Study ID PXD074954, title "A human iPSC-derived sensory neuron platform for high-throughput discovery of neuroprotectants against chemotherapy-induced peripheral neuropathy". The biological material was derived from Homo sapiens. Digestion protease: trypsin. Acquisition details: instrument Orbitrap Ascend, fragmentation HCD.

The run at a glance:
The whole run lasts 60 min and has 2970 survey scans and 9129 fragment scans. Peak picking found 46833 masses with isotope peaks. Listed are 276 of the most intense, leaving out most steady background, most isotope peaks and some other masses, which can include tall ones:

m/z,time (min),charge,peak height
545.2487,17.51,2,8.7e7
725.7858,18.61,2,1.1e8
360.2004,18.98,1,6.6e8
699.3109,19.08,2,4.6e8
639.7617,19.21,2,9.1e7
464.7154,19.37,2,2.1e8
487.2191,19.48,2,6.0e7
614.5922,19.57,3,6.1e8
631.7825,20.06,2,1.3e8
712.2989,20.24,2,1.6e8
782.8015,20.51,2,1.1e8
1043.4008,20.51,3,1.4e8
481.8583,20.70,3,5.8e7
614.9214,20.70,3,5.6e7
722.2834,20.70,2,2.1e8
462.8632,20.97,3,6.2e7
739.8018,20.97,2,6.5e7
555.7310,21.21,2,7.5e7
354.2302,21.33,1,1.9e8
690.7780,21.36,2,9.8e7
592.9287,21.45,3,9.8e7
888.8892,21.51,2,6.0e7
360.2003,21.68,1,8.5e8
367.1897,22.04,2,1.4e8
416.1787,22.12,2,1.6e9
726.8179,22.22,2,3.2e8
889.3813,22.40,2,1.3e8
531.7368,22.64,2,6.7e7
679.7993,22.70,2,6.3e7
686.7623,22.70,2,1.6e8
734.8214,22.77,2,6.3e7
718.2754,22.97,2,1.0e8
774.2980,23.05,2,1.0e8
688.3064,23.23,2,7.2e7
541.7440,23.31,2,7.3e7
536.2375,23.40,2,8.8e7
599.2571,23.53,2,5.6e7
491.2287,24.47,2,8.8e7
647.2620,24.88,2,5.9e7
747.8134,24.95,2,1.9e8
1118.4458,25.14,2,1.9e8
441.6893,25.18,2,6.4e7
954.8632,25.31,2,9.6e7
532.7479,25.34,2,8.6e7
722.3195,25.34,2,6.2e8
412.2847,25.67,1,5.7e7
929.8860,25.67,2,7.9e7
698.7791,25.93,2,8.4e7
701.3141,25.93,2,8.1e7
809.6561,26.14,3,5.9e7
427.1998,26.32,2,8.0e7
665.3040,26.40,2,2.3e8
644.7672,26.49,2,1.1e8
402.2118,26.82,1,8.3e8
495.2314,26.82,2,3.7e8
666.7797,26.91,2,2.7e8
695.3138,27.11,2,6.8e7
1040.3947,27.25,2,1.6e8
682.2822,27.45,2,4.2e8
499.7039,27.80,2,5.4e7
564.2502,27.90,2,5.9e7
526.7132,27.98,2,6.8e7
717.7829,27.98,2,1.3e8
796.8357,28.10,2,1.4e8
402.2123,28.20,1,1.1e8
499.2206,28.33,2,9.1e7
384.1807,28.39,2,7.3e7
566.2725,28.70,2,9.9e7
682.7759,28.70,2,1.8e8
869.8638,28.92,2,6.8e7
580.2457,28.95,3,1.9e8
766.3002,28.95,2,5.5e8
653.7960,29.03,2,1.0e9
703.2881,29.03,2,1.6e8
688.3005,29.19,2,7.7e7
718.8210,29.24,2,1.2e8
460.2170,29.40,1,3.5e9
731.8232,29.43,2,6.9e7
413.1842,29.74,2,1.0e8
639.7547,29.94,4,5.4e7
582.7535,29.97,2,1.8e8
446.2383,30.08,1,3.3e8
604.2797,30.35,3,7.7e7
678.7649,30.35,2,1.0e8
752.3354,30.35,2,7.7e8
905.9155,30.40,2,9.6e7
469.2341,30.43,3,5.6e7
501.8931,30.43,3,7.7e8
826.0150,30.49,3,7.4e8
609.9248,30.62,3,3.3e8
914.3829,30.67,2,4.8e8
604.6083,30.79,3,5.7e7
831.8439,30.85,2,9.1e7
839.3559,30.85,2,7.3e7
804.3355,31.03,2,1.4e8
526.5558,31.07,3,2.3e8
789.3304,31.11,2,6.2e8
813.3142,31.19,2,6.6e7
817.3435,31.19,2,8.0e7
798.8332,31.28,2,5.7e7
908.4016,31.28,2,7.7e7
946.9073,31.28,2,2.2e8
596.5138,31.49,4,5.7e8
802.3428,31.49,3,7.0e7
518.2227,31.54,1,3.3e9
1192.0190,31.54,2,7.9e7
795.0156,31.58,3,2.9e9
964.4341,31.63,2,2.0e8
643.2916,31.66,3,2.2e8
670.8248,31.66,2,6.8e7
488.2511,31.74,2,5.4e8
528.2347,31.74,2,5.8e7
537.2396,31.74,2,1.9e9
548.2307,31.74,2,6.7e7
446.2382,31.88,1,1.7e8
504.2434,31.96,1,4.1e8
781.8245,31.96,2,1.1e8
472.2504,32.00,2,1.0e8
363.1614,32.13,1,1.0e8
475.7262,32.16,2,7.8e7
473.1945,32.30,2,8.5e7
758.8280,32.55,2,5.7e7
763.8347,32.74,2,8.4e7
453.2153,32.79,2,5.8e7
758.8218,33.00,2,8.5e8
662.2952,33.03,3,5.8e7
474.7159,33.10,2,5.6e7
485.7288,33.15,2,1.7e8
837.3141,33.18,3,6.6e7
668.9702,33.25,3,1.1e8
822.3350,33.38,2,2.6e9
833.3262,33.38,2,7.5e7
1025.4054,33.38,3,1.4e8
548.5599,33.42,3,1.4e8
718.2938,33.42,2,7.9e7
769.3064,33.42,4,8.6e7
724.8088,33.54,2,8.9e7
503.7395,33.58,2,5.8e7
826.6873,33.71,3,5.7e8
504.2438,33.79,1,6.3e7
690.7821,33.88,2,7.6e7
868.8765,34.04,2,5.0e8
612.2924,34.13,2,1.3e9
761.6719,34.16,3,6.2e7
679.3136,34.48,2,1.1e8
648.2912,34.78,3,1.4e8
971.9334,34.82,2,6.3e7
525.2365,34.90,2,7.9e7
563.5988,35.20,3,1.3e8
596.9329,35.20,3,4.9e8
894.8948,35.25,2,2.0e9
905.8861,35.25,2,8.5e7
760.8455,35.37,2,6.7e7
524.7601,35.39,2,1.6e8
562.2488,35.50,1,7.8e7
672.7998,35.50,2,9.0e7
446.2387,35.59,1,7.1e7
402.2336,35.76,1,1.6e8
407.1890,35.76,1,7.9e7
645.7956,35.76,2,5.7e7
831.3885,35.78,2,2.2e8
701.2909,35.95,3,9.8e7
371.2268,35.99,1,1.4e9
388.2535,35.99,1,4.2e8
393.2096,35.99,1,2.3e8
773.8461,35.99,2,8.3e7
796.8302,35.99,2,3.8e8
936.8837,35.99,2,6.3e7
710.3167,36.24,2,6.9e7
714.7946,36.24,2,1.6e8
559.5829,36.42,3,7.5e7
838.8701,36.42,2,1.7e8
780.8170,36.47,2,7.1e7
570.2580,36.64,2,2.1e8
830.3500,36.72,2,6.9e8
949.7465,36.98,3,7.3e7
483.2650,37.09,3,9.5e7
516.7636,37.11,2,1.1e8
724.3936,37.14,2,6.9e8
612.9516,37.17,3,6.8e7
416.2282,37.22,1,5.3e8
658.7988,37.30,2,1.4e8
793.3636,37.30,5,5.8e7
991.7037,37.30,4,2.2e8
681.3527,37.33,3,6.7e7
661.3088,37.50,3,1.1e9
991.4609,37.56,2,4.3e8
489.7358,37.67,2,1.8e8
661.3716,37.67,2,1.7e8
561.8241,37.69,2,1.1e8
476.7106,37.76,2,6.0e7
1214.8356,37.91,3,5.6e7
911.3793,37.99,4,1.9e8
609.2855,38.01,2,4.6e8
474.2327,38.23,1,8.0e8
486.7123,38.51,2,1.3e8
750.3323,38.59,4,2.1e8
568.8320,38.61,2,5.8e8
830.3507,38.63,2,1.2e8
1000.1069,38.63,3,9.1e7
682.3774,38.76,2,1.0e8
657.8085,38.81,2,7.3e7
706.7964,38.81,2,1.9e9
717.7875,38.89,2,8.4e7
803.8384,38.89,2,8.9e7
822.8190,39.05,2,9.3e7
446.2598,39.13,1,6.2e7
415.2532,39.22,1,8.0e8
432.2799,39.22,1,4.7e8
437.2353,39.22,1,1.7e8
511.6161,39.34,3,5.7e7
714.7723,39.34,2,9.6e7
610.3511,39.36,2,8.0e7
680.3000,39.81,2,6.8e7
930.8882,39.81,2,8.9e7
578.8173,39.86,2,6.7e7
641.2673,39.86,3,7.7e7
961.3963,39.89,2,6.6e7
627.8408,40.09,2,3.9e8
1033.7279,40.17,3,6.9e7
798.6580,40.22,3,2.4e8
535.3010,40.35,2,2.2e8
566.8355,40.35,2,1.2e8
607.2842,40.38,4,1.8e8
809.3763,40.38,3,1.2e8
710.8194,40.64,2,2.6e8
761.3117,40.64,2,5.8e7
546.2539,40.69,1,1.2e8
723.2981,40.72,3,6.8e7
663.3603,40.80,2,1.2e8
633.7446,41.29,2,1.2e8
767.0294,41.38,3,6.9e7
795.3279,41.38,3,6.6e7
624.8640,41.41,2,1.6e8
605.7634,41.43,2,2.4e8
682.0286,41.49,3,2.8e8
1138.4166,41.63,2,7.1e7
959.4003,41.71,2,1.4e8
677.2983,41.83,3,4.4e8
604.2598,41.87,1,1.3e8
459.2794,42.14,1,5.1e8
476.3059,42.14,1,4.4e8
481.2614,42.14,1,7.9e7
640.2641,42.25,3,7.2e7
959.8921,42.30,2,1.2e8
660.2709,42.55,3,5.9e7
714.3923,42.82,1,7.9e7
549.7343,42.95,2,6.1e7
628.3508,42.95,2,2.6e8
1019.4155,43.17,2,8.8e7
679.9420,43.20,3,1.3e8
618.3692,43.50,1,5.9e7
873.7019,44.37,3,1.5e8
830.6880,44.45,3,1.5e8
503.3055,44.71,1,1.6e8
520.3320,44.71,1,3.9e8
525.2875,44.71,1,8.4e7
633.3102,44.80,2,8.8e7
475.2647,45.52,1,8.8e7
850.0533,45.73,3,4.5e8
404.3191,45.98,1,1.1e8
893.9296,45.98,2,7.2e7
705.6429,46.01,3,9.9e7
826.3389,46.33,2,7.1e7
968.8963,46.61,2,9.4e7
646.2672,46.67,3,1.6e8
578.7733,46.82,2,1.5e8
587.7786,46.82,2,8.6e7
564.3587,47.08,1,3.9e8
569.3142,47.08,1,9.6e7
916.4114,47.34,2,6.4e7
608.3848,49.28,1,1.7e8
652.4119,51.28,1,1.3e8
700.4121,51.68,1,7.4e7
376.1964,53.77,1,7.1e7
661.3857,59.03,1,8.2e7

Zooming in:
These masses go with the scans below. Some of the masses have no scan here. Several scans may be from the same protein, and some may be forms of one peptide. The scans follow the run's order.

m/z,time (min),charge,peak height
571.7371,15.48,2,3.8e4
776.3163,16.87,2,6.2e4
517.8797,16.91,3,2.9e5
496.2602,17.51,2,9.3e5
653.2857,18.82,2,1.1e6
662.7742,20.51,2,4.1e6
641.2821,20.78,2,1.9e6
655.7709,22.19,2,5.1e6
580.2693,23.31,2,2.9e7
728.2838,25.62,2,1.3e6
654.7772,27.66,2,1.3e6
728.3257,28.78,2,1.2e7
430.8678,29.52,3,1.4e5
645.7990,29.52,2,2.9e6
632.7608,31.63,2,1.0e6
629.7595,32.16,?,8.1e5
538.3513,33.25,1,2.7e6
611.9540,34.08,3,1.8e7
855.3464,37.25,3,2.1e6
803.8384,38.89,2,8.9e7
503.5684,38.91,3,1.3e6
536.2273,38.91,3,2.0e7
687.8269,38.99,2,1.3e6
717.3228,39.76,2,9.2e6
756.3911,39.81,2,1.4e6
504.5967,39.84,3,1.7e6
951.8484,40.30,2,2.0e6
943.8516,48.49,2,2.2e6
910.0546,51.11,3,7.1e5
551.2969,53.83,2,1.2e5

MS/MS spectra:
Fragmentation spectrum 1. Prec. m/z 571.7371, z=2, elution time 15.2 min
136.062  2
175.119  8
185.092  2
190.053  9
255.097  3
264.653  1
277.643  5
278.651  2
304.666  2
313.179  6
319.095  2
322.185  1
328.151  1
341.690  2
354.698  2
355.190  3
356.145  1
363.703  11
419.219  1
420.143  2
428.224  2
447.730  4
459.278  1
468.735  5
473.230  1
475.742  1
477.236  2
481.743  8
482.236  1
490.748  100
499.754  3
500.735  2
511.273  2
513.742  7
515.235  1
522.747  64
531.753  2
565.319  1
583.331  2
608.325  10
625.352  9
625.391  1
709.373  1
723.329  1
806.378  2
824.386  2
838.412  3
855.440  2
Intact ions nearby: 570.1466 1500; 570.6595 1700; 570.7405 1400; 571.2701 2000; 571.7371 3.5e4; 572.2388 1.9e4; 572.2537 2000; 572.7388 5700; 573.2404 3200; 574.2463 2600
Interpreted peaks: 522.75: p-H3PO4^2+; 363.70: y6-H3PO4^2+; 190.05: b1; 625.35: y5-H3PO4; 175.12: y1; 313.18: y5-H3PO4^2+; 255.10: b2-CH4SO; 855.44: y7-H3PO4; 319.10: b2; 420.14: b3; 428.22: y7-H3PO4^2+; 356.15: b3-CH4SO; 723.33: y5; 459.28: y3; 264.65: y4-H3PO4^2+; 328.15: internal ETP
Peptide call: (ac)-M(ox)ETPS(ph)QRR
Assignment confidence: secure
Protein: Prelamin-A/C (LMNA, P02545)

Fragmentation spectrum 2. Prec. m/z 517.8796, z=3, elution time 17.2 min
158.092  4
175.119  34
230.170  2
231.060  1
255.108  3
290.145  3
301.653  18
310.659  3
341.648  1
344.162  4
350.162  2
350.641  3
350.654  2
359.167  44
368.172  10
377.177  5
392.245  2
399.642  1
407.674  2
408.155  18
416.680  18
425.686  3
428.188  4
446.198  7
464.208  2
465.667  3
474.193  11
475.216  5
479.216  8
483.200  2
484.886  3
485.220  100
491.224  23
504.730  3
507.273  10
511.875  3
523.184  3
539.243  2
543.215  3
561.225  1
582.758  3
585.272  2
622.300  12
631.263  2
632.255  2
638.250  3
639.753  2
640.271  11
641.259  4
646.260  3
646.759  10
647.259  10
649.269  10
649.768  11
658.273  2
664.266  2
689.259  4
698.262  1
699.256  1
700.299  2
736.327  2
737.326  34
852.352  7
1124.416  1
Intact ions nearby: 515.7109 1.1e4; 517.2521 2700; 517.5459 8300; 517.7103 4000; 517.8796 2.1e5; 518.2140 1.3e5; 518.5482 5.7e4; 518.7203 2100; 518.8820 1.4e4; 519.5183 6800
Interpreted peaks: 485.22: p-H3PO4^3+; 359.17: y3-H2O; 737.33: b4; 175.12: y1; 301.65: y5-H3PO4^2+; 416.68: y7-H3PO4^2+; 408.16: y6^2+; 622.30: b3; 640.27: b9-H3PO4^2+; 474.19: y8-H3PO4^2+; 507.27: b2; 446.20: y4-H3PO4; 852.35: b5; 377.18: y3; 689.26: b9^2+; 158.09: y1-NH3; 290.15: y2; 465.67: y7^2+; 511.88: p-H2O^3+; 582.76: b8-H3PO4^2+; 523.18: y8^2+; 350.64: y5^2+; 504.73: b6^2+; 539.24: b7-H3PO4^2+; 392.25: b1; 231.06: internal DD; 399.64: y6-NH3^2+
Peptide call: (tmtpro)-SDDDDRS(ph)SDR
Assignment confidence: secure
Protein: Nuclear cap-binding protein subunit 1 (NCBP1, Q09161)

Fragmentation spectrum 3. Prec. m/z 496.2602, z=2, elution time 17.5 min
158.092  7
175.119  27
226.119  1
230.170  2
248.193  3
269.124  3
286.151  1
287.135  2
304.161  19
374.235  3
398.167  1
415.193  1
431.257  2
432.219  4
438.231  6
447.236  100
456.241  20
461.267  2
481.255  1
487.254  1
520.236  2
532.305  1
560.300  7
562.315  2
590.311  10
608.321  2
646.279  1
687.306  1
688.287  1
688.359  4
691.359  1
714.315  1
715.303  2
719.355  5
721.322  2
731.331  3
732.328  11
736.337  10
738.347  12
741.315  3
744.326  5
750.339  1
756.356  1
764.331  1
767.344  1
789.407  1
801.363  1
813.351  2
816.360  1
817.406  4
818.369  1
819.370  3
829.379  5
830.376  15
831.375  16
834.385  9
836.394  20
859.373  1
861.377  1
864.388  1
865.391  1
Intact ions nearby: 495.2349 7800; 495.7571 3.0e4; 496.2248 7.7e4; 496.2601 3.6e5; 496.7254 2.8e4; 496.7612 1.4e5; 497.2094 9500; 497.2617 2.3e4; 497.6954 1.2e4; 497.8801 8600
Interpreted peaks: 175.12: y1; 304.16: y2; 158.09: y1-NH3; 560.30: b3; 432.22: y4; 688.36: b5; 817.41: b6; 287.14: y2-NH3; 431.26: b2; 789.41: a6; 286.15: y2-H2O; 415.19: y4-NH3; 487.25: p-H2O^2+; 532.31: a3
Peptide call: (tmtpro)-GS(-h2o)EGAER
Assignment confidence: probable
Protein: Protein PRRC2B (PRRC2B, Q5JSZ5)

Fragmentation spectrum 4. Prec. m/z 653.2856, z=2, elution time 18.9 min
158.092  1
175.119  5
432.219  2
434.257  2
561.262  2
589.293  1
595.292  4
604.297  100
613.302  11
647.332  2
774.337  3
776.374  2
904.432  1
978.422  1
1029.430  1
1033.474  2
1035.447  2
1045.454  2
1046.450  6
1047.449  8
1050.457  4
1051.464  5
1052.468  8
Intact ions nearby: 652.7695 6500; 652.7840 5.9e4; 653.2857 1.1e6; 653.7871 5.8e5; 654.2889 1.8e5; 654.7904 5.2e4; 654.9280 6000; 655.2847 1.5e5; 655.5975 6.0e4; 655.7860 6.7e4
Interpreted peaks: 604.30: p-H3PO4^2+; 175.12: y1; 774.34: y7-H3PO4; 1033.47: b7-H3PO4; 432.22: y3; 776.37: b5-H3PO4; 434.26: b1; 561.26: y4; 647.33: b4-H3PO4; 904.43: b6-H3PO4; 158.09: y1-NH3
Peptide call: (tmtpro)-ES(ph)GSEQER
Assignment confidence: uncertain
Competing matches: (tmtpro)-ESGS(ph)EQER, uncertain
Same sequence; the site is what is uncertain.
Protein: Protein RRP5 homolog (PDCD11, Q14690)

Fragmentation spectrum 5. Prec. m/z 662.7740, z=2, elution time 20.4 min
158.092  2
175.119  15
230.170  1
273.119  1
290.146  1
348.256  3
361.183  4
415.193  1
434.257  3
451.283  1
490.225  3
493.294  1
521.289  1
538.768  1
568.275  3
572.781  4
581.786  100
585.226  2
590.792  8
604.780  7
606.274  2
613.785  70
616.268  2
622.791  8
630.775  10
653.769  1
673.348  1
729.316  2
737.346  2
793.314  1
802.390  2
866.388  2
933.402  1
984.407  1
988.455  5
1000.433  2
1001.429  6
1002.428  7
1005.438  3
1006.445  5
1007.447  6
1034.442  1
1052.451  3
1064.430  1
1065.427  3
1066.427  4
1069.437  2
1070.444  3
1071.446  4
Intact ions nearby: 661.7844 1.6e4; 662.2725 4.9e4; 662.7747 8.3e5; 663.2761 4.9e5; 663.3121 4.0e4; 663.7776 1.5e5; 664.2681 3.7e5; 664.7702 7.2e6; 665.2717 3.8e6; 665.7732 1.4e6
Interpreted peaks: 613.79: p-H3PO4^2+; 175.12: y1; 630.78: p-CH4SO^2+; 361.18: y3; 434.26: b1; 490.23: y4; 1052.45: b7-H3PO4; 158.09: y1-NH3; 737.35: b4-H3PO4; 866.39: b5-H3PO4; 793.31: y7-H3PO4; 521.29: b2; 493.29: a2; 273.12: y2-NH3; 653.77: p-H2O^2+; 290.15: y2
Peptide call: (tmtpro)-ESM(ox)S(ph)EADR
Assignment confidence: probable
Protein: Histone-lysine N-methyltransferase EHMT1 (EHMT1, Q9H9B1)

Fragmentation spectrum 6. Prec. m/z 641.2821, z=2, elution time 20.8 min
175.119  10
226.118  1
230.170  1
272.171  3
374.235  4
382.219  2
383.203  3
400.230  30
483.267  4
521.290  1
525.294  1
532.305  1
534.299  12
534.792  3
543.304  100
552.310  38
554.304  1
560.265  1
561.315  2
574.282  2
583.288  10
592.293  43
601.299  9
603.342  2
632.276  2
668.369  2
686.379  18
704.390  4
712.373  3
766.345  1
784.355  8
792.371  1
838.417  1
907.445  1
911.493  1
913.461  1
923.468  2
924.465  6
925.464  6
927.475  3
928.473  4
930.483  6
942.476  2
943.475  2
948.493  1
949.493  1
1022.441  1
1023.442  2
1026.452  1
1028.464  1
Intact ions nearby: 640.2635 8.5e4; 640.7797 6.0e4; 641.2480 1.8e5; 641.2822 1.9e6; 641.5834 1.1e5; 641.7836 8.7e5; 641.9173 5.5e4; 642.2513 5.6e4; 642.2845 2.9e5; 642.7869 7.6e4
Interpreted peaks: 592.29: p-H3PO4^2+; 400.23: y3; 175.12: y1; 784.36: b5-H3PO4; 483.27: y4-H3PO4; 712.37: y7-H3PO4; 383.20: y3-NH3; 603.34: b4-H3PO4; 632.28: p-H2O^2+; 382.22: y3-H2O; 554.30: y5-H3PO4; 532.31: b3-H3PO4
Peptide call: (tmtpro)-S(ph)GTAT(ph)PQR
Assignment confidence: secure
Protein: 5'-AMP-activated protein kinase catalytic subunit alpha-1 (PRKAA1, Q13131)

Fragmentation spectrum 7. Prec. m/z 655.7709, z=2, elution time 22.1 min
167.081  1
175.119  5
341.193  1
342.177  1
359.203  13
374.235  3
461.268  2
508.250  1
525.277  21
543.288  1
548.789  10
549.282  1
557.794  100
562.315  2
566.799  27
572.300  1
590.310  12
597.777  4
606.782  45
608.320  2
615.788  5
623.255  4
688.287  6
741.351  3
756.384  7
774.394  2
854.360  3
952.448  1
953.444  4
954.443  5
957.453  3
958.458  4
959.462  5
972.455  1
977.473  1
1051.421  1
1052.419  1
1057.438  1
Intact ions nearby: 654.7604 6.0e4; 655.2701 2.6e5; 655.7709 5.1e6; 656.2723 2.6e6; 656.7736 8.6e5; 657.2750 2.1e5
Interpreted peaks: 606.78: p-H3PO4^2+; 525.28: y5-H3PO4; 359.20: y3; 590.31: b3-H3PO4; 688.29: b3; 175.12: y1; 623.26: y5; 854.36: b5-H3PO4; 741.35: y7-H3PO4; 461.27: b2-H3PO4; 341.19: y3-H2O; 342.18: y3-NH3
Peptide call: (tmtpro)-S(ph)SEPS(ph)PSR
Assignment confidence: probable
Protein: Voltage-dependent calcium channel gamma-8 subunit (CACNG8, Q8WXS5)

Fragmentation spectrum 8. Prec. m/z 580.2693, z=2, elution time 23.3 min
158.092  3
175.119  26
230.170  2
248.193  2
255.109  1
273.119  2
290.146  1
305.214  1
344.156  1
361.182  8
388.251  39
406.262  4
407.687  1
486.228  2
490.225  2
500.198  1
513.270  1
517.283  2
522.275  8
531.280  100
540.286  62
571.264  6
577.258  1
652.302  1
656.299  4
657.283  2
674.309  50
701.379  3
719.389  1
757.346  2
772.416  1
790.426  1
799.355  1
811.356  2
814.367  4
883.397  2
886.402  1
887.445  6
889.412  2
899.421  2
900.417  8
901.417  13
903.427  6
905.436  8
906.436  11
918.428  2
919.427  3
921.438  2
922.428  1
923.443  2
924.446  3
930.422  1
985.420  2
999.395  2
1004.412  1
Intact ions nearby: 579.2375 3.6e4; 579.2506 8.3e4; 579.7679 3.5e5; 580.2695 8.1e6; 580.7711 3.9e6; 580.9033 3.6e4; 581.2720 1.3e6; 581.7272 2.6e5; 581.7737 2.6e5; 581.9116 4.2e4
Interpreted peaks: 531.28: p-H3PO4^2+; 674.31: y6; 175.12: y1; 361.18: y3; 887.45: b6-H3PO4; 571.26: p-H2O^2+; 656.30: y6-H2O; 158.09: y1-NH3; 701.38: b4-H3PO4; 273.12: y2-NH3; 486.23: b1; 985.42: b6; 490.23: y4; 657.28: y6-NH3; 652.30: b3-H2O; 344.16: y3-NH3; 500.20: internal PSEAD; 305.21: intact tag; 577.26: y5; 290.15: y2; 772.42: b5-H3PO4; 799.36: b4
Peptide call: (tmtpro)-T(ph)PSEADR
Assignment confidence: secure
Protein: Protein numb homolog (NUMB, P49757)

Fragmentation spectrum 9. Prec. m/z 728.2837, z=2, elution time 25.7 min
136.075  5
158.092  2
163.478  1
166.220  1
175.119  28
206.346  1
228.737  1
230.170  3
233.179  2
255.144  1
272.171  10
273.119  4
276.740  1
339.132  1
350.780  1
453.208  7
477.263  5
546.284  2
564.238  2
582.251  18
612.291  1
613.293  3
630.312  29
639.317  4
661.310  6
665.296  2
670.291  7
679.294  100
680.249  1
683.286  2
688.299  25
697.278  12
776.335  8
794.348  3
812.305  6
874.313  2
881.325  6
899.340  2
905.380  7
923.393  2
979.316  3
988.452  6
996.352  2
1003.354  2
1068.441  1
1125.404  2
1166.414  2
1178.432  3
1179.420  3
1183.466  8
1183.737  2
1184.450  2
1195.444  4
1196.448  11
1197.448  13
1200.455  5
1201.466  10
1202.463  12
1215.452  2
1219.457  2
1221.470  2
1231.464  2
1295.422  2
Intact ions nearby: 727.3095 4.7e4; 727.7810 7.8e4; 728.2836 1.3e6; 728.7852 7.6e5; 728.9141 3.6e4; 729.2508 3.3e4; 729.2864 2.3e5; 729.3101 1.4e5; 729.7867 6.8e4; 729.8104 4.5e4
Interpreted peaks: 679.29: p-H3PO4^2+; 175.12: y1; 582.25: y4; 697.28: y5; 1183.47: b8-H3PO4; 776.34: b5-H3PO4; 453.21: y3; 905.38: b6-H3PO4; 881.33: y7-H3PO4; 812.31: y6; 661.31: b4-H3PO4; 477.26: b2; 136.08: Imm-Y; 273.12: y2-NH3; 158.09: y1-NH3; 874.31: b5; 546.28: b3-H3PO4; 996.35: y8-H3PO4; 1003.35: b6; 1166.41: b7; 564.24: y4-H2O; 1068.44: b7-H3PO4; 680.25: y5-NH3
Peptide call: (tmtpro)-GDS(ph)DDEYDR
Assignment confidence: secure
Protein: Serrate RNA effector molecule homolog (SRRT, Q9BXP5)

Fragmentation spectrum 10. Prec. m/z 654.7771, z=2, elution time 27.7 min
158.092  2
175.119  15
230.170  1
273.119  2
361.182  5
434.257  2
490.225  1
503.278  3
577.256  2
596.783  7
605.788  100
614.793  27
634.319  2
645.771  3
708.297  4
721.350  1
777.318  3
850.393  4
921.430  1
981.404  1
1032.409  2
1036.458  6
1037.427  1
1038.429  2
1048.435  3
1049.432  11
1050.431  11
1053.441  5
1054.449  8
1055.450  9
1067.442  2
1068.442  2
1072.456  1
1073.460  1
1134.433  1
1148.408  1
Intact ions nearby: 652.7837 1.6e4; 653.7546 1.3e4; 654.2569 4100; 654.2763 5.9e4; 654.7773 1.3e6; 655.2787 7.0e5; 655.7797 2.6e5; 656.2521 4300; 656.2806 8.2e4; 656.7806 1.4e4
Compared with scan 5, the neutral mass is about 15.99 Da lighter. Recurring here: that scan's b1, y1, y3 and y4.
Interpreted peaks: 605.79: p-H3PO4^2+; 175.12: y1; 1036.46: b7-H3PO4; 361.18: y3; 708.30: y6; 850.39: b5-H3PO4; 503.28: b2-H3PO4; 645.77: p-H2O^2+; 777.32: y7-H3PO4; 434.26: b1; 634.32: b3-H3PO4; 158.09: y1-NH3; 577.26: y5; 273.12: y2-NH3; 921.43: b6-H3PO4; 1134.43: b7; 721.35: b4-H3PO4; 490.23: y4
Peptide call: (tmtpro)-ES(ph)MSEADR
Assignment confidence: secure
Protein: Histone-lysine N-methyltransferase EHMT1 (EHMT1, Q9H9B1)

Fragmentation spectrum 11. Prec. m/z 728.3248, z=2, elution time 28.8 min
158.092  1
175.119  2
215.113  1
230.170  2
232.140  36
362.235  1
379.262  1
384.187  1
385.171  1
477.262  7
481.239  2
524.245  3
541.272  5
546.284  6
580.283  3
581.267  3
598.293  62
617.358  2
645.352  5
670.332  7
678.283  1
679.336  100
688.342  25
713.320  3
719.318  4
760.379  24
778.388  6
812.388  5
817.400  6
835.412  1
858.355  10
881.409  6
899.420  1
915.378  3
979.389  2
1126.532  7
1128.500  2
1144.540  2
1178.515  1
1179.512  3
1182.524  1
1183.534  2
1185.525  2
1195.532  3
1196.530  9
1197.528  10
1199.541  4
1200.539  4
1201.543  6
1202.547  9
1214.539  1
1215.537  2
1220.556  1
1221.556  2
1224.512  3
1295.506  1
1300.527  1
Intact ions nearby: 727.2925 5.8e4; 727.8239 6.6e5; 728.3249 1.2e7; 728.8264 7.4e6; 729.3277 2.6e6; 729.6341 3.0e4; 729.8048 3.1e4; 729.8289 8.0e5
Interpreted peaks: 679.34: p-H3PO4^2+; 598.29: y6; 232.14: y2; 760.38: b5-H3PO4; 858.36: b5; 1126.53: b9-H3PO4; 477.26: b2; 881.41: y9-H3PO4; 817.40: b6-H3PO4; 546.28: b3-H3PO4; 541.27: y5; 645.35: b4-H3PO4; 812.39: y8; 719.32: p-H2O^2+; 580.28: y6-H2O; 713.32: y7; 915.38: b6; 1224.51: b9; 581.27: y6-NH3; 524.25: y5-NH3; 175.12: y1; 979.39: y9; 158.09: y1-NH3; 215.11: y2-NH3; 362.24: b1
Peptide call: (tmtpro)-GDS(ph)VDGPPDGR
Assignment confidence: secure
Protein: Voltage-dependent calcium channel beta subunit-associated regulatory protein (CBARP, Q8N350)

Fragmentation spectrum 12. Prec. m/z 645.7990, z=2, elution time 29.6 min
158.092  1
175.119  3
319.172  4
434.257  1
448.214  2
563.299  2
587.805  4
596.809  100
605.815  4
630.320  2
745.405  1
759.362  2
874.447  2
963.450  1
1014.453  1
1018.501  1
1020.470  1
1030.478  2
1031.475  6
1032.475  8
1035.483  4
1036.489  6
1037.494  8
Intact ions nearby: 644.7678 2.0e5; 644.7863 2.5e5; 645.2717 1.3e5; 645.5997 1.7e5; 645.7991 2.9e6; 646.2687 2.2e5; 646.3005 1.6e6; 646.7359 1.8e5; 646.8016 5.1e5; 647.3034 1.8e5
Interpreted peaks: 596.81: p-H3PO4^2+; 319.17: y3; 175.12: y1; 874.45: b5-H3PO4; 630.32: y6-H3PO4; 759.36: y7-H3PO4; 563.30: b2; 448.21: y4; 745.41: b4-H3PO4; 434.26: b1; 158.09: y1-NH3; 1018.50: b7-H3PO4
Peptide call: (tmtpro)-EELS(ph)EGSR
Assignment confidence: probable
Protein: Trimeric intracellular cation channel type A (TMEM38A, Q9H6F2)

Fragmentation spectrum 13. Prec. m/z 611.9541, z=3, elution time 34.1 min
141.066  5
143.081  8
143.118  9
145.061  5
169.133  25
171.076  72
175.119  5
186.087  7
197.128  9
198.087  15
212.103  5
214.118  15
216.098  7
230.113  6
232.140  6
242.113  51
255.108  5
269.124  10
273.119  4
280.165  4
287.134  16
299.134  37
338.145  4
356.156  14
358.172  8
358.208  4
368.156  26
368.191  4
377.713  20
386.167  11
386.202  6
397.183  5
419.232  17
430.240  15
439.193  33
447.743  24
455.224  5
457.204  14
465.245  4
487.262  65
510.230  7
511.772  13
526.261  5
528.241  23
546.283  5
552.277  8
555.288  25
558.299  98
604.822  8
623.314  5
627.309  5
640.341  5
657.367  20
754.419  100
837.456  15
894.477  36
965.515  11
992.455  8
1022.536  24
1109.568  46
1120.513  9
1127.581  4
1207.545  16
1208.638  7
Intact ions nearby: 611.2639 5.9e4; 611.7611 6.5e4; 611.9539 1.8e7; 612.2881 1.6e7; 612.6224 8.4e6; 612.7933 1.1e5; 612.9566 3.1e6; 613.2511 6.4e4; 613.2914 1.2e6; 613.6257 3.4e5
Interpreted peaks: 754.42: y8; 558.30: y6; 171.08: b2; 487.26: y5; 242.11: b3; 1109.57: y13-H3PO4; 299.13: b4; 894.48: y10-H3PO4; 439.19: b6-H2O; 368.16: b5-H2O; 169.13: internal PV-CO; 555.29: y13-H3PO4^2+; 447.74: y10-H3PO4^2+; 1022.54: y12-H3PO4; 528.24: b7; 657.37: y7; 377.71: y8^2+; 419.23: y9-H3PO4^2+; 1207.55: y13; 287.13: internal AGSA; 198.09: internal AGS-H2O; 837.46: y9-H3PO4; 214.12: a3; 430.24: y4; 457.20: b6; 511.77: y12-H3PO4^2+; 965.52: y11-H3PO4; 386.17: b5; 1120.51: y12; 197.13: internal PV; 992.46: y10; 604.82: y14-H3PO4^2+; 358.17: a5; 143.08: a2; 216.10: internal AGS; 1208.64: y14-H3PO4; 186.09: internal GAG; 510.23: b7-H2O; 230.11: internal SAA; 232.14: y2; 627.31: b8; 640.34: y7-NH3; 145.06: internal GS; 212.10: internal SAA-H2O; 175.12: y1; 273.12: internal GAGS
Peptide call: (ac)-AGAGSAAVSGAGT(ph)PVAGPTGR
Assignment confidence: secure
Protein: SNARE-associated protein Snapin (SNAPIN, O95295)

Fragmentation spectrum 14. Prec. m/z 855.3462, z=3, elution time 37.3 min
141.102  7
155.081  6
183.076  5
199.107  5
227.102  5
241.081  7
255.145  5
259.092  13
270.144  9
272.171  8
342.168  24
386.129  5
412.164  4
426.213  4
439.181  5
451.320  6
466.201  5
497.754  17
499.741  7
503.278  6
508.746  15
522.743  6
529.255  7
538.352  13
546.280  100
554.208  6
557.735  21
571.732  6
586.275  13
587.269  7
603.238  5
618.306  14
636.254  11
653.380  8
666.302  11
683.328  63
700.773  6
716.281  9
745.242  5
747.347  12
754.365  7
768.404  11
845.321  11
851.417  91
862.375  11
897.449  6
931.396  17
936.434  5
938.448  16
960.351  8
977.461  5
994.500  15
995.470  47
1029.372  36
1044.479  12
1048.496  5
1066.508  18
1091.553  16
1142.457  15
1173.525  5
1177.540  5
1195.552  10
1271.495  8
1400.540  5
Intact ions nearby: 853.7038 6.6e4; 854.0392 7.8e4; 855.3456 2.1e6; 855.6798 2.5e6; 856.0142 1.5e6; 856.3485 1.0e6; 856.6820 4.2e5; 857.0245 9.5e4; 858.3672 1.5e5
Interpreted peaks: 851.42: y8; 683.33: y6; 995.47: y10; 1029.37: b6-H3PO4; 342.17: y6^2+; 1066.51: y11; 938.45: y9; 1142.46: b7-H3PO4; 618.31: b3-H3PO4; 259.09: internal EE; 586.28: y5; 747.35: b4-H3PO4; 845.32: b4; 666.30: y6-NH3; 862.38: b5-H3PO4; 1195.55: y12; 716.28: b3; 1271.50: b8-H3PO4; 960.35: b5; 272.17: y2; 754.37: y7; 529.26: y4; 241.08: internal EE-H2O; 503.28: b2-H3PO4; 155.08: internal PG; 1048.50: y11-H2O; 255.15: y2-NH3; 977.46: y10-H2O; 1177.54: y12-H2O; 1400.54: b9-H3PO4; 426.21: y8^2+; 412.16: internal PGPC(cam)
Peptide call: (tmtpro)-S(ph)EDEDS(ph)LEEAGSPAPGPC(cam)PR
Assignment confidence: secure
Protein: Kelch domain-containing protein 4 (KLHDC4, Q8TBB5)

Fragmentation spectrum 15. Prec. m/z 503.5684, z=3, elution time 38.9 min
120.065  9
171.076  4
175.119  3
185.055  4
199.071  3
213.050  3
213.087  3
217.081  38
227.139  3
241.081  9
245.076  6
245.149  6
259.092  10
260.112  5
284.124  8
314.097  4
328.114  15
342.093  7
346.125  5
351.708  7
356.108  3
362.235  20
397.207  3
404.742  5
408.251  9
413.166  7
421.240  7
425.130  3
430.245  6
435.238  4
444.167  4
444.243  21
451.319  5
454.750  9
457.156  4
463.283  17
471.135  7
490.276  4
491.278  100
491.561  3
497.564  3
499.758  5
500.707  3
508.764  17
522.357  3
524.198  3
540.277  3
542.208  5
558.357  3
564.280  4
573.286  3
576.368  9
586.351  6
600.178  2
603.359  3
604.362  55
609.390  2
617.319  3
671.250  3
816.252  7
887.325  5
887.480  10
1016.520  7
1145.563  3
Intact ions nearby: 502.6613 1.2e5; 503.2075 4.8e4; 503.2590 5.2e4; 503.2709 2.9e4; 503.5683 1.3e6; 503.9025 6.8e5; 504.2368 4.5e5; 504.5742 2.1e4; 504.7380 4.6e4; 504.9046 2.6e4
Interpreted peaks: 491.28: b2; 604.36: b3; 217.08: y2-H2O; 362.24: b1; 463.28: a2; 259.09: internal EE; 887.48: b6; 576.37: a3; 120.07: y1; 241.08: internal EE-H2O; 284.12: internal VS(-h2o)D; 413.17: internal VS(-h2o)DE; 1016.52: b7; 245.08: internal DE; 586.35: b3-H2O; 887.33: y8-H2O; 346.13: y3-H2O; 185.06: internal S(-h2o)D; 314.10: internal S(-h2o)DE; 1145.56: b8; 497.56: p-H2O^3+; 397.21: internal LVS(-h2o)D
Peptide call: (tmtpro)-GELVS(-h2o)DEEEDT
Assignment confidence: probable
Protein: TBC1 domain family member 2B (TBC1D2B, Q9UPU7)

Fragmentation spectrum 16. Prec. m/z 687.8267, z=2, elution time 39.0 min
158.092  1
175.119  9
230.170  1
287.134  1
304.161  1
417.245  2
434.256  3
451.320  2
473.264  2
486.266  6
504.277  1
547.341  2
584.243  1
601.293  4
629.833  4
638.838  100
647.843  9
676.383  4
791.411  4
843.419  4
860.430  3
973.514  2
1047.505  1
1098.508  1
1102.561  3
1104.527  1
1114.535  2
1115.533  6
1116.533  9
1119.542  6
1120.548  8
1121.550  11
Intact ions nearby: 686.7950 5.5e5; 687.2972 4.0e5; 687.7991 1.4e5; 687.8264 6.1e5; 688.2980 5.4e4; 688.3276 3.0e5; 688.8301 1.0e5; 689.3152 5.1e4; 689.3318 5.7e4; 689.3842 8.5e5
Interpreted peaks: 638.84: p-H3PO4^2+; 175.12: y1; 486.27: y4-H3PO4; 843.42: y7-H3PO4; 676.38: b3; 791.41: b4; 601.29: y5-H3PO4; 1102.56: b7-H3PO4; 860.43: b5-H3PO4; 434.26: b1; 417.25: y3; 973.51: b6-H3PO4; 547.34: b2; 304.16: y2; 158.09: y1-NH3; 584.24: y4; 287.13: y2-NH3
Peptide call: (tmtpro)-ELEDS(ph)LER
Assignment confidence: secure
Protein: Huntingtin-interacting protein 1 (HIP1, O00291)

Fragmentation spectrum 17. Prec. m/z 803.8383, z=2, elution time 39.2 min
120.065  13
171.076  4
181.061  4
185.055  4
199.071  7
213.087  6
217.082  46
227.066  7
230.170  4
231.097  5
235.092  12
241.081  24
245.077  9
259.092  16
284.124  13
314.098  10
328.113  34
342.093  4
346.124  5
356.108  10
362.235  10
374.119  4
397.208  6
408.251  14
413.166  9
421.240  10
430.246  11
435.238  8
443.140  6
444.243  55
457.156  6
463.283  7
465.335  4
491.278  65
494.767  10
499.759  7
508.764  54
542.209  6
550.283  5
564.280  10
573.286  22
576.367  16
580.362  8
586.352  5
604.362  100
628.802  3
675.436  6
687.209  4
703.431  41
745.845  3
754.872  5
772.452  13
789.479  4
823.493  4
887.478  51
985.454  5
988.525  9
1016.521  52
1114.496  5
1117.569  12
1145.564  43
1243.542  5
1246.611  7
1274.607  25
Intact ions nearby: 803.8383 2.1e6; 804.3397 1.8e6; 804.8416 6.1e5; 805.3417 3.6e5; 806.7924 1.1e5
Relative to scan 15, this peptide measures about 97.98 Da heavier. The peaks in common include that scan's b1, b2, b3 and y1. Moved by the same mass: that scan's b6 to 985.45, b7 to 1114.50, b8 to 1243.54.
Interpreted peaks: 604.36: b3; 491.28: b2; 1016.52: b7-H3PO4; 887.48: b6-H3PO4; 217.08: y2-H2O; 1145.56: b8-H3PO4; 703.43: b4; 1274.61: b9-H3PO4; 241.08: internal EE-H2O; 259.09: internal EE; 576.37: a3; 772.45: b5-H3PO4; 120.07: y1; 235.09: y2; 356.11: internal DEE-H2O; 362.24: b1; 245.08: internal DE; 463.28: a2; 227.07: internal DE-H2O; 675.44: a4; 586.35: b3-H2O; 1114.50: b7; 346.12: y3-H2O; 1243.54: b8; 231.10: internal EE-CO; 985.45: b6; 374.12: internal DEE
Peptide call: (tmtpro)-GELVS(ph)DEEEDT
Assignment confidence: secure
Protein: TBC1 domain family member 2B (TBC1D2B, Q9UPU7)

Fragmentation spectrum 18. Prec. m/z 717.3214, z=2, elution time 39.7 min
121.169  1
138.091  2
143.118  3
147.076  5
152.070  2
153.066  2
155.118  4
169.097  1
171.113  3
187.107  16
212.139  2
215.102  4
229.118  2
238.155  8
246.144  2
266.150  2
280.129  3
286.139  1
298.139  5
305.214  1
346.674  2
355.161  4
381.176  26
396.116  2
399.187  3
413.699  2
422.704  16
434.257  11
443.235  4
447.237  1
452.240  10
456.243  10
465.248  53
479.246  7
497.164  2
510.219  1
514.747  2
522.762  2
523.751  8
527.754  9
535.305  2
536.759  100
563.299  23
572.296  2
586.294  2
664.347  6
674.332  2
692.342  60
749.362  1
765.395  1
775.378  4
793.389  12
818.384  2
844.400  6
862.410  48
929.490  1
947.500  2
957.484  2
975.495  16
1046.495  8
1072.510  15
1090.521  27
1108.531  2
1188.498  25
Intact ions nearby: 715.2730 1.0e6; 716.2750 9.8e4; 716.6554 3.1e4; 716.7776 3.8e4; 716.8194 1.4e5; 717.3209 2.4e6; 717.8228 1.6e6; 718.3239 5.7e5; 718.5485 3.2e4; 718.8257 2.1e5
Interpreted peaks: 692.34: b3; 862.41: b5-H3PO4; 1090.52: b7-H3PO4; 1188.50: b7; 563.30: b2; 975.50: b6-H3PO4; 187.11: internal DV-CO; 793.39: b4; 434.26: b1; 456.24: y5-H2O; 664.35: a3; 147.08: y2; 215.10: internal DV; 775.38: b4-H2O; 143.12: internal VA-CO; 171.11: internal VA; 229.12: internal ID; 674.33: b3-H2O; 497.16: internal TS(ph)ID; 535.31: a2; 246.14: y3; 396.12: internal S(ph)ID; 305.21: intact tag; 765.40: a4; 286.14: internal DVA
Peptide call: (tmtpro)-EEETS(ph)IDVAG
Assignment confidence: secure
Protein: Monocarboxylate transporter 1 (SLC16A1, P53985)

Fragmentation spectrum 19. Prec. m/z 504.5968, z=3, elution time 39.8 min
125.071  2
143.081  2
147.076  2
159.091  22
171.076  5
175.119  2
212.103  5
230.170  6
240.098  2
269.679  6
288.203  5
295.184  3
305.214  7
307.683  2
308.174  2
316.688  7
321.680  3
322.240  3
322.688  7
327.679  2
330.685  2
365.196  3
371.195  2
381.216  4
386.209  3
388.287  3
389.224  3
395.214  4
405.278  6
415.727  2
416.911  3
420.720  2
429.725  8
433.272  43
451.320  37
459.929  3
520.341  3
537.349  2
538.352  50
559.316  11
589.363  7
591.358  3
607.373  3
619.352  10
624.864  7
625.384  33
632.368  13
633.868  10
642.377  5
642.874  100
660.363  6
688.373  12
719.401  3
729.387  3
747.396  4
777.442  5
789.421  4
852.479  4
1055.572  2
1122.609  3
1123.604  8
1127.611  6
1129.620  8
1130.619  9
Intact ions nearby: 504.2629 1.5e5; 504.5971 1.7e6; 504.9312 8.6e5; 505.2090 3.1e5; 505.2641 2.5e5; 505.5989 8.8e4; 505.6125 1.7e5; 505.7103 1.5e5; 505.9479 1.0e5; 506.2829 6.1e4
Interpreted peaks: 538.35: y2; 433.27: b1; 451.32: y1; 625.38: y3; 159.09: Imm-W; 688.37: b3-H3PO4; 619.35: b2; 305.21: intact tag; 269.68: y2^2+; 405.28: a1; 789.42: b4-H3PO4; 591.36: a2; 520.34: y2-H2O; 607.37: y3-H2O
Peptide call: (tmtpro)-QWS(ph)TSSK(tmtpro)
Assignment confidence: probable
Competing matches: (tmtpro)-QWST(ph)SSK(tmtpro), outside chance
Same sequence; the site is what is uncertain.
Protein: Membrane-associated phosphatidylinositol transfer protein 2 (PITPNM2, Q9BZ72)

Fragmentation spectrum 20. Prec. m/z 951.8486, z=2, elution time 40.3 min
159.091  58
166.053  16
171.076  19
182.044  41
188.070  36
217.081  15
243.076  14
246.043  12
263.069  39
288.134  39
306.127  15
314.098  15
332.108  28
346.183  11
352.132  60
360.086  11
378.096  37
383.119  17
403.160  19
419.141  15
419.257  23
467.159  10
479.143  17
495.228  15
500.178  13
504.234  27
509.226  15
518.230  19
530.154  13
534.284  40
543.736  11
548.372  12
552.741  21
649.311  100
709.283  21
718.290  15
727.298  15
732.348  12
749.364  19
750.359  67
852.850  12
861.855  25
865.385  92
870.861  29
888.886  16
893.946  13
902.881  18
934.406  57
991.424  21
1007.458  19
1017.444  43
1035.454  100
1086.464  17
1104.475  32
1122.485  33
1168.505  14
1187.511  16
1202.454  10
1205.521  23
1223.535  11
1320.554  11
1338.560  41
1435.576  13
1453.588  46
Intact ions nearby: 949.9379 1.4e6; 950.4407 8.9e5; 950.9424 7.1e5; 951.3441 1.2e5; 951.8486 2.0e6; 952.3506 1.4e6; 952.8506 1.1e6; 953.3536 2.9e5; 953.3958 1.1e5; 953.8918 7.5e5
Interpreted peaks: 1035.45: b7-H3PO4; 649.31: b3; 865.39: b5; 750.36: b4; 352.13: y2; 159.09: Imm-W; 934.41: b6-H3PO4; 1453.59: b11-H3PO4; 1338.56: b10-H3PO4; 534.28: b2; 263.07: internal DM(ox); 288.13: y2-CH4SO; 378.10: internal DDM(ox); 1122.49: b8-H3PO4; 332.11: internal DDT; 419.26: b1; 403.16: y3-CH4SO; 479.14: internal TDDM(ox); 419.14: internal STDD; 314.10: internal DDT-H2O; 217.08: internal DT; 732.35: b4-H2O; 1223.54: b9-H3PO4; 1202.45: b8-H2O; 467.16: y3
Peptide call: (tmtpro)-NDDTDS(ph)TSTDDM(ox)W
Assignment confidence: probable
Protein: Protein phosphatase 1A (PPM1A, P35813)

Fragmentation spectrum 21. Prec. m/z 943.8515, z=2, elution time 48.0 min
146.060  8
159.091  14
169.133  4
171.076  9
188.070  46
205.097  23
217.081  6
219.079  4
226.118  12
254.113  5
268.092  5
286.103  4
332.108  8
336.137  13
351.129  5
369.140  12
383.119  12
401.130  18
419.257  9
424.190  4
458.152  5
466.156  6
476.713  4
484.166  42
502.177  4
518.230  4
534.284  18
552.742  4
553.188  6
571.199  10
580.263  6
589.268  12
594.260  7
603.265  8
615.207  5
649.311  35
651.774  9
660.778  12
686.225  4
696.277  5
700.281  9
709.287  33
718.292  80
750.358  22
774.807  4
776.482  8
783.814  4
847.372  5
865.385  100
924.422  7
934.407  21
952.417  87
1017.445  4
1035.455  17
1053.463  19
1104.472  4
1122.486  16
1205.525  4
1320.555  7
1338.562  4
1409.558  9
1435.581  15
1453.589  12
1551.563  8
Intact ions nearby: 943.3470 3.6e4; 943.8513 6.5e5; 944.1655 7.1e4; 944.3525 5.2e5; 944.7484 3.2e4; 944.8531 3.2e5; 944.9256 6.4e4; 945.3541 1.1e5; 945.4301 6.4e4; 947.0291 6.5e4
Compared with scan 20, this peptide measures about 15.99 Da lighter. Recurring here: that scan's b1, b2, b3, b4 and b5. Shifted by that mass: that scan's y2 to 336.14.
Interpreted peaks: 865.39: b5; 952.42: b6; 649.31: b3; 205.10: y1; 750.36: b4; 934.41: b6-H2O; 1053.46: b7; 534.28: b2; 1035.46: b7-H2O; 1122.49: b8-H3PO4; 159.09: Imm-W; 336.14: y2; 1453.59: b11-H3PO4; 419.26: b1; 1551.56: b11; 332.11: internal DDT; 924.42: a6; 217.08: internal DT; 847.37: b5-H2O; 1338.56: b10-H3PO4
Peptide call: (tmtpro)-NDDTDSTS(ph)TDDMW
Assignment confidence: favoured
Competing matches: (tmtpro)-NDDTDSTST(ph)DDMW, outside chance; (tmtpro)-NDDTDST(ph)STDDMW, outside chance
Same sequence; the site is what is uncertain.
Protein: Protein phosphatase 1A (PPM1A, P35813)

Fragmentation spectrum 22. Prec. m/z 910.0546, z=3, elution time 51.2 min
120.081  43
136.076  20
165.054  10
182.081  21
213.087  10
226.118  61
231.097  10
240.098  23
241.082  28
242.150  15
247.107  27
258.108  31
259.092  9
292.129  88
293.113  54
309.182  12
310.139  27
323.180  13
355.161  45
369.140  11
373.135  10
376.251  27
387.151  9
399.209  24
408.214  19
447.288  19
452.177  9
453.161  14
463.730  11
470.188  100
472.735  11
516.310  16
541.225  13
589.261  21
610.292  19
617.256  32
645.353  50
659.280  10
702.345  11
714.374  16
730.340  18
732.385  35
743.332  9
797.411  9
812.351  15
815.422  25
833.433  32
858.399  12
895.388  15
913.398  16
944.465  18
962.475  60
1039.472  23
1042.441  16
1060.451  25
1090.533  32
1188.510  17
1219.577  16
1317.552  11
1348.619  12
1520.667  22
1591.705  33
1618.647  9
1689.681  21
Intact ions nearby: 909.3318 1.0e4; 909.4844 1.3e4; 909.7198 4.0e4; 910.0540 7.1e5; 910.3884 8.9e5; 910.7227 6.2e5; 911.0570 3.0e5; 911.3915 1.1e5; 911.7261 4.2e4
Interpreted peaks: 470.19: internal PQED; 292.13: y2-H2O; 226.12: internal PQ; 962.48: b7-H3PO4; 293.11: y2-NH3; 645.35: b4-H3PO4; 355.16: internal PQE; 120.08: Imm-F; 732.39: b5-H3PO4; 1591.71: b13-H3PO4; 1090.53: b8-H3PO4; 617.26: internal PQEDF; 833.43: b6-H3PO4; 258.11: internal EQ; 241.08: internal EE-H2O; 310.14: y2; 376.25: b1; 1060.45: b7; 240.10: internal EQ-H2O; 1039.47: y8; 1520.67: b12-H3PO4; 182.08: y1; 1689.68: b13; 136.08: Imm-Y; 447.29: b2; 730.34: internal PQEDFI; 1188.51: b8; 1042.44: b7-H2O; 1219.58: b9-H3PO4; 913.40: b6-H2O; 516.31: b3-H3PO4; 242.15: internal IQ; 812.35: b5-H2O; 1348.62: b10-H3PO4; 1317.55: b9; 369.14: internal EQE-H2O; 213.09: internal TE-H2O; 231.10: internal TE; 373.14: internal QED; 387.15: internal EQE; 1618.65: b12; 743.33: b4; 259.09: internal EE
Peptide call: (tmtpro)-AAS(ph)ESTEQEEGDAPQEDFIQY
Assignment confidence: secure
Protein: Voltage-dependent calcium channel beta subunit-associated regulatory protein (CBARP, Q8N350)

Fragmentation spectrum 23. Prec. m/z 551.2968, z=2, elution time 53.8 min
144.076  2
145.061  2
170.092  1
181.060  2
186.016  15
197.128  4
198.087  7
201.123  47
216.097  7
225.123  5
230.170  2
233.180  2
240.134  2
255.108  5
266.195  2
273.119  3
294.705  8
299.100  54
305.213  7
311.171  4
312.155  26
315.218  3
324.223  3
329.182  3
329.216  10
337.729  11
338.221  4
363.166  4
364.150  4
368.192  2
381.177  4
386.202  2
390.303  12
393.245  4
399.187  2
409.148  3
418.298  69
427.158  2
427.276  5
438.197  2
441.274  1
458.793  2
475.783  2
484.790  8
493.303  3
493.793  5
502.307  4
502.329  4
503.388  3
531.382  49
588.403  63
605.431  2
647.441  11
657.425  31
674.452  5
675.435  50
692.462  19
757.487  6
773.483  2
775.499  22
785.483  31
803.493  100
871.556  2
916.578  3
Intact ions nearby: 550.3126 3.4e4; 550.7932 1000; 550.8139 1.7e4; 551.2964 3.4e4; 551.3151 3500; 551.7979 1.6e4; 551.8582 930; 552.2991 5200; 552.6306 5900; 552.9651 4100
Interpreted peaks: 803.49: b5; 418.30: b1; 588.40: b3; 299.10: y2; 675.44: b4; 531.38: b2; 201.12: y2-H3PO4; 785.48: b5-H2O; 657.43: b4-H2O; 775.50: a5; 186.02: y1; 390.30: a1; 647.44: a4; 198.09: internal SQ-H2O; 305.21: intact tag; 216.10: internal SQ; 255.11: internal GSQ-H2O; 502.31: p-H3PO4^2+; 916.58: b6; 273.12: internal GSQ; 329.18: y3-H3PO4; 409.15: y3-H2O; 503.39: a2; 145.06: internal GS; 386.20: internal LGSQ; 427.16: y3
Peptide call: (tmtpro)-LLGSQLS(ph)
Assignment confidence: secure
Protein: Ubiquilin-4 (UBQLN4, Q9NRR5)

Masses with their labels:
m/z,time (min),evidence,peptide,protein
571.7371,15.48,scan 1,(ac)-M(ox)ETPS(ph)QRR,LMNA
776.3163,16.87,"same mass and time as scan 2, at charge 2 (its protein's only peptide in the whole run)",(tmtpro)-SDDDDRS(ph)SDR,NCBP1 (rests on one peptide)
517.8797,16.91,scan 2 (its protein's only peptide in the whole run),(tmtpro)-SDDDDRS(ph)SDR,NCBP1 (rests on one peptide)
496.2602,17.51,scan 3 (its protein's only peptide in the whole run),(tmtpro)-GS(-h2o)EGAER,PRRC2B (rests on one peptide)
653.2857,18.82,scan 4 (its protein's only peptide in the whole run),(tmtpro)-ES(ph)GSEQER (site uncertain),PDCD11 (rests on one peptide)
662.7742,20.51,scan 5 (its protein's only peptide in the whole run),(tmtpro)-ESM(ox)S(ph)EADR,EHMT1 (rests on one peptide)
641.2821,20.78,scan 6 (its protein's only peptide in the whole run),(tmtpro)-S(ph)GTAT(ph)PQR,PRKAA1 (rests on one peptide)
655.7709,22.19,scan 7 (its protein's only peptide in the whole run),(tmtpro)-S(ph)SEPS(ph)PSR,CACNG8 (rests on one peptide)
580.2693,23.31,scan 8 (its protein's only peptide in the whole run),(tmtpro)-T(ph)PSEADR,NUMB (rests on one peptide)
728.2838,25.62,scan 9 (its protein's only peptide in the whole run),(tmtpro)-GDS(ph)DDEYDR,SRRT (rests on one peptide)
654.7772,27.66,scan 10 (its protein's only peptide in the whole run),(tmtpro)-ES(ph)MSEADR,EHMT1 (rests on one peptide)
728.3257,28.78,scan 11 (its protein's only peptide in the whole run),(tmtpro)-GDS(ph)VDGPPDGR,CBARP (rests on one peptide)
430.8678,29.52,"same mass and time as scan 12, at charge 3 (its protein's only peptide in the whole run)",(tmtpro)-EELS(ph)EGSR,TMEM38A (rests on one peptide)
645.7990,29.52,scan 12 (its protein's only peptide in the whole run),(tmtpro)-EELS(ph)EGSR,TMEM38A (rests on one peptide)
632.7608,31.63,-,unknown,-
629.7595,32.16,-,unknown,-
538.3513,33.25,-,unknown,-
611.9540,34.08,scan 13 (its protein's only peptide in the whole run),(ac)-AGAGSAAVSGAGT(ph)PVAGPTGR,SNAPIN (rests on one peptide)
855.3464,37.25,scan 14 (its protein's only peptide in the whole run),(tmtpro)-S(ph)EDEDS(ph)LEEAGSPAPGPC(cam)PR,KLHDC4 (rests on one peptide)
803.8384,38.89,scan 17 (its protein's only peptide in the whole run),(tmtpro)-GELVS(ph)DEEEDT,TBC1D2B (rests on one peptide)
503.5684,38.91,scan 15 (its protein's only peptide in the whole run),(tmtpro)-GELVS(-h2o)DEEEDT,TBC1D2B (rests on one peptide)
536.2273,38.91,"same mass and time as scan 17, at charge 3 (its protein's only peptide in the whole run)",(tmtpro)-GELVS(ph)DEEEDT,TBC1D2B (rests on one peptide)
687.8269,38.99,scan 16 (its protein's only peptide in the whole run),(tmtpro)-ELEDS(ph)LER,HIP1 (rests on one peptide)
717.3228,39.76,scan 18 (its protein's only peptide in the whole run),(tmtpro)-EEETS(ph)IDVAG,SLC16A1 (rests on one peptide)
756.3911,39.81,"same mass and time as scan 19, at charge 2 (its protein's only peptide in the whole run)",(tmtpro)-QWS(ph)TSSK(tmtpro) (site uncertain),PITPNM2 (rests on one peptide)
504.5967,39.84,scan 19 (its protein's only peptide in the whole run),(tmtpro)-QWS(ph)TSSK(tmtpro) (site uncertain),PITPNM2 (rests on one peptide)
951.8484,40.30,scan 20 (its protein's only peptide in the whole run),(tmtpro)-NDDTDS(ph)TSTDDM(ox)W,PPM1A (rests on one peptide)
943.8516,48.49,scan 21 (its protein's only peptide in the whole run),(tmtpro)-NDDTDSTS(ph)TDDMW (site uncertain),PPM1A (rests on one peptide)
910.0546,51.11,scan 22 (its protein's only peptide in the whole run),(tmtpro)-AAS(ph)ESTEQEEGDAPQEDFIQY,CBARP (rests on one peptide)
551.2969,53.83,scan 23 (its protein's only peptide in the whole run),(tmtpro)-LLGSQLS(ph),UBQLN4 (rests on one peptide)

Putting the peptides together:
- Scans 11 and 22: 2 peptides of Voltage-dependent calcium channel beta subunit-associated regulatory protein (CBARP, Q8N350). These scans cover residues 339-359 and 619-629 of its 705 residues.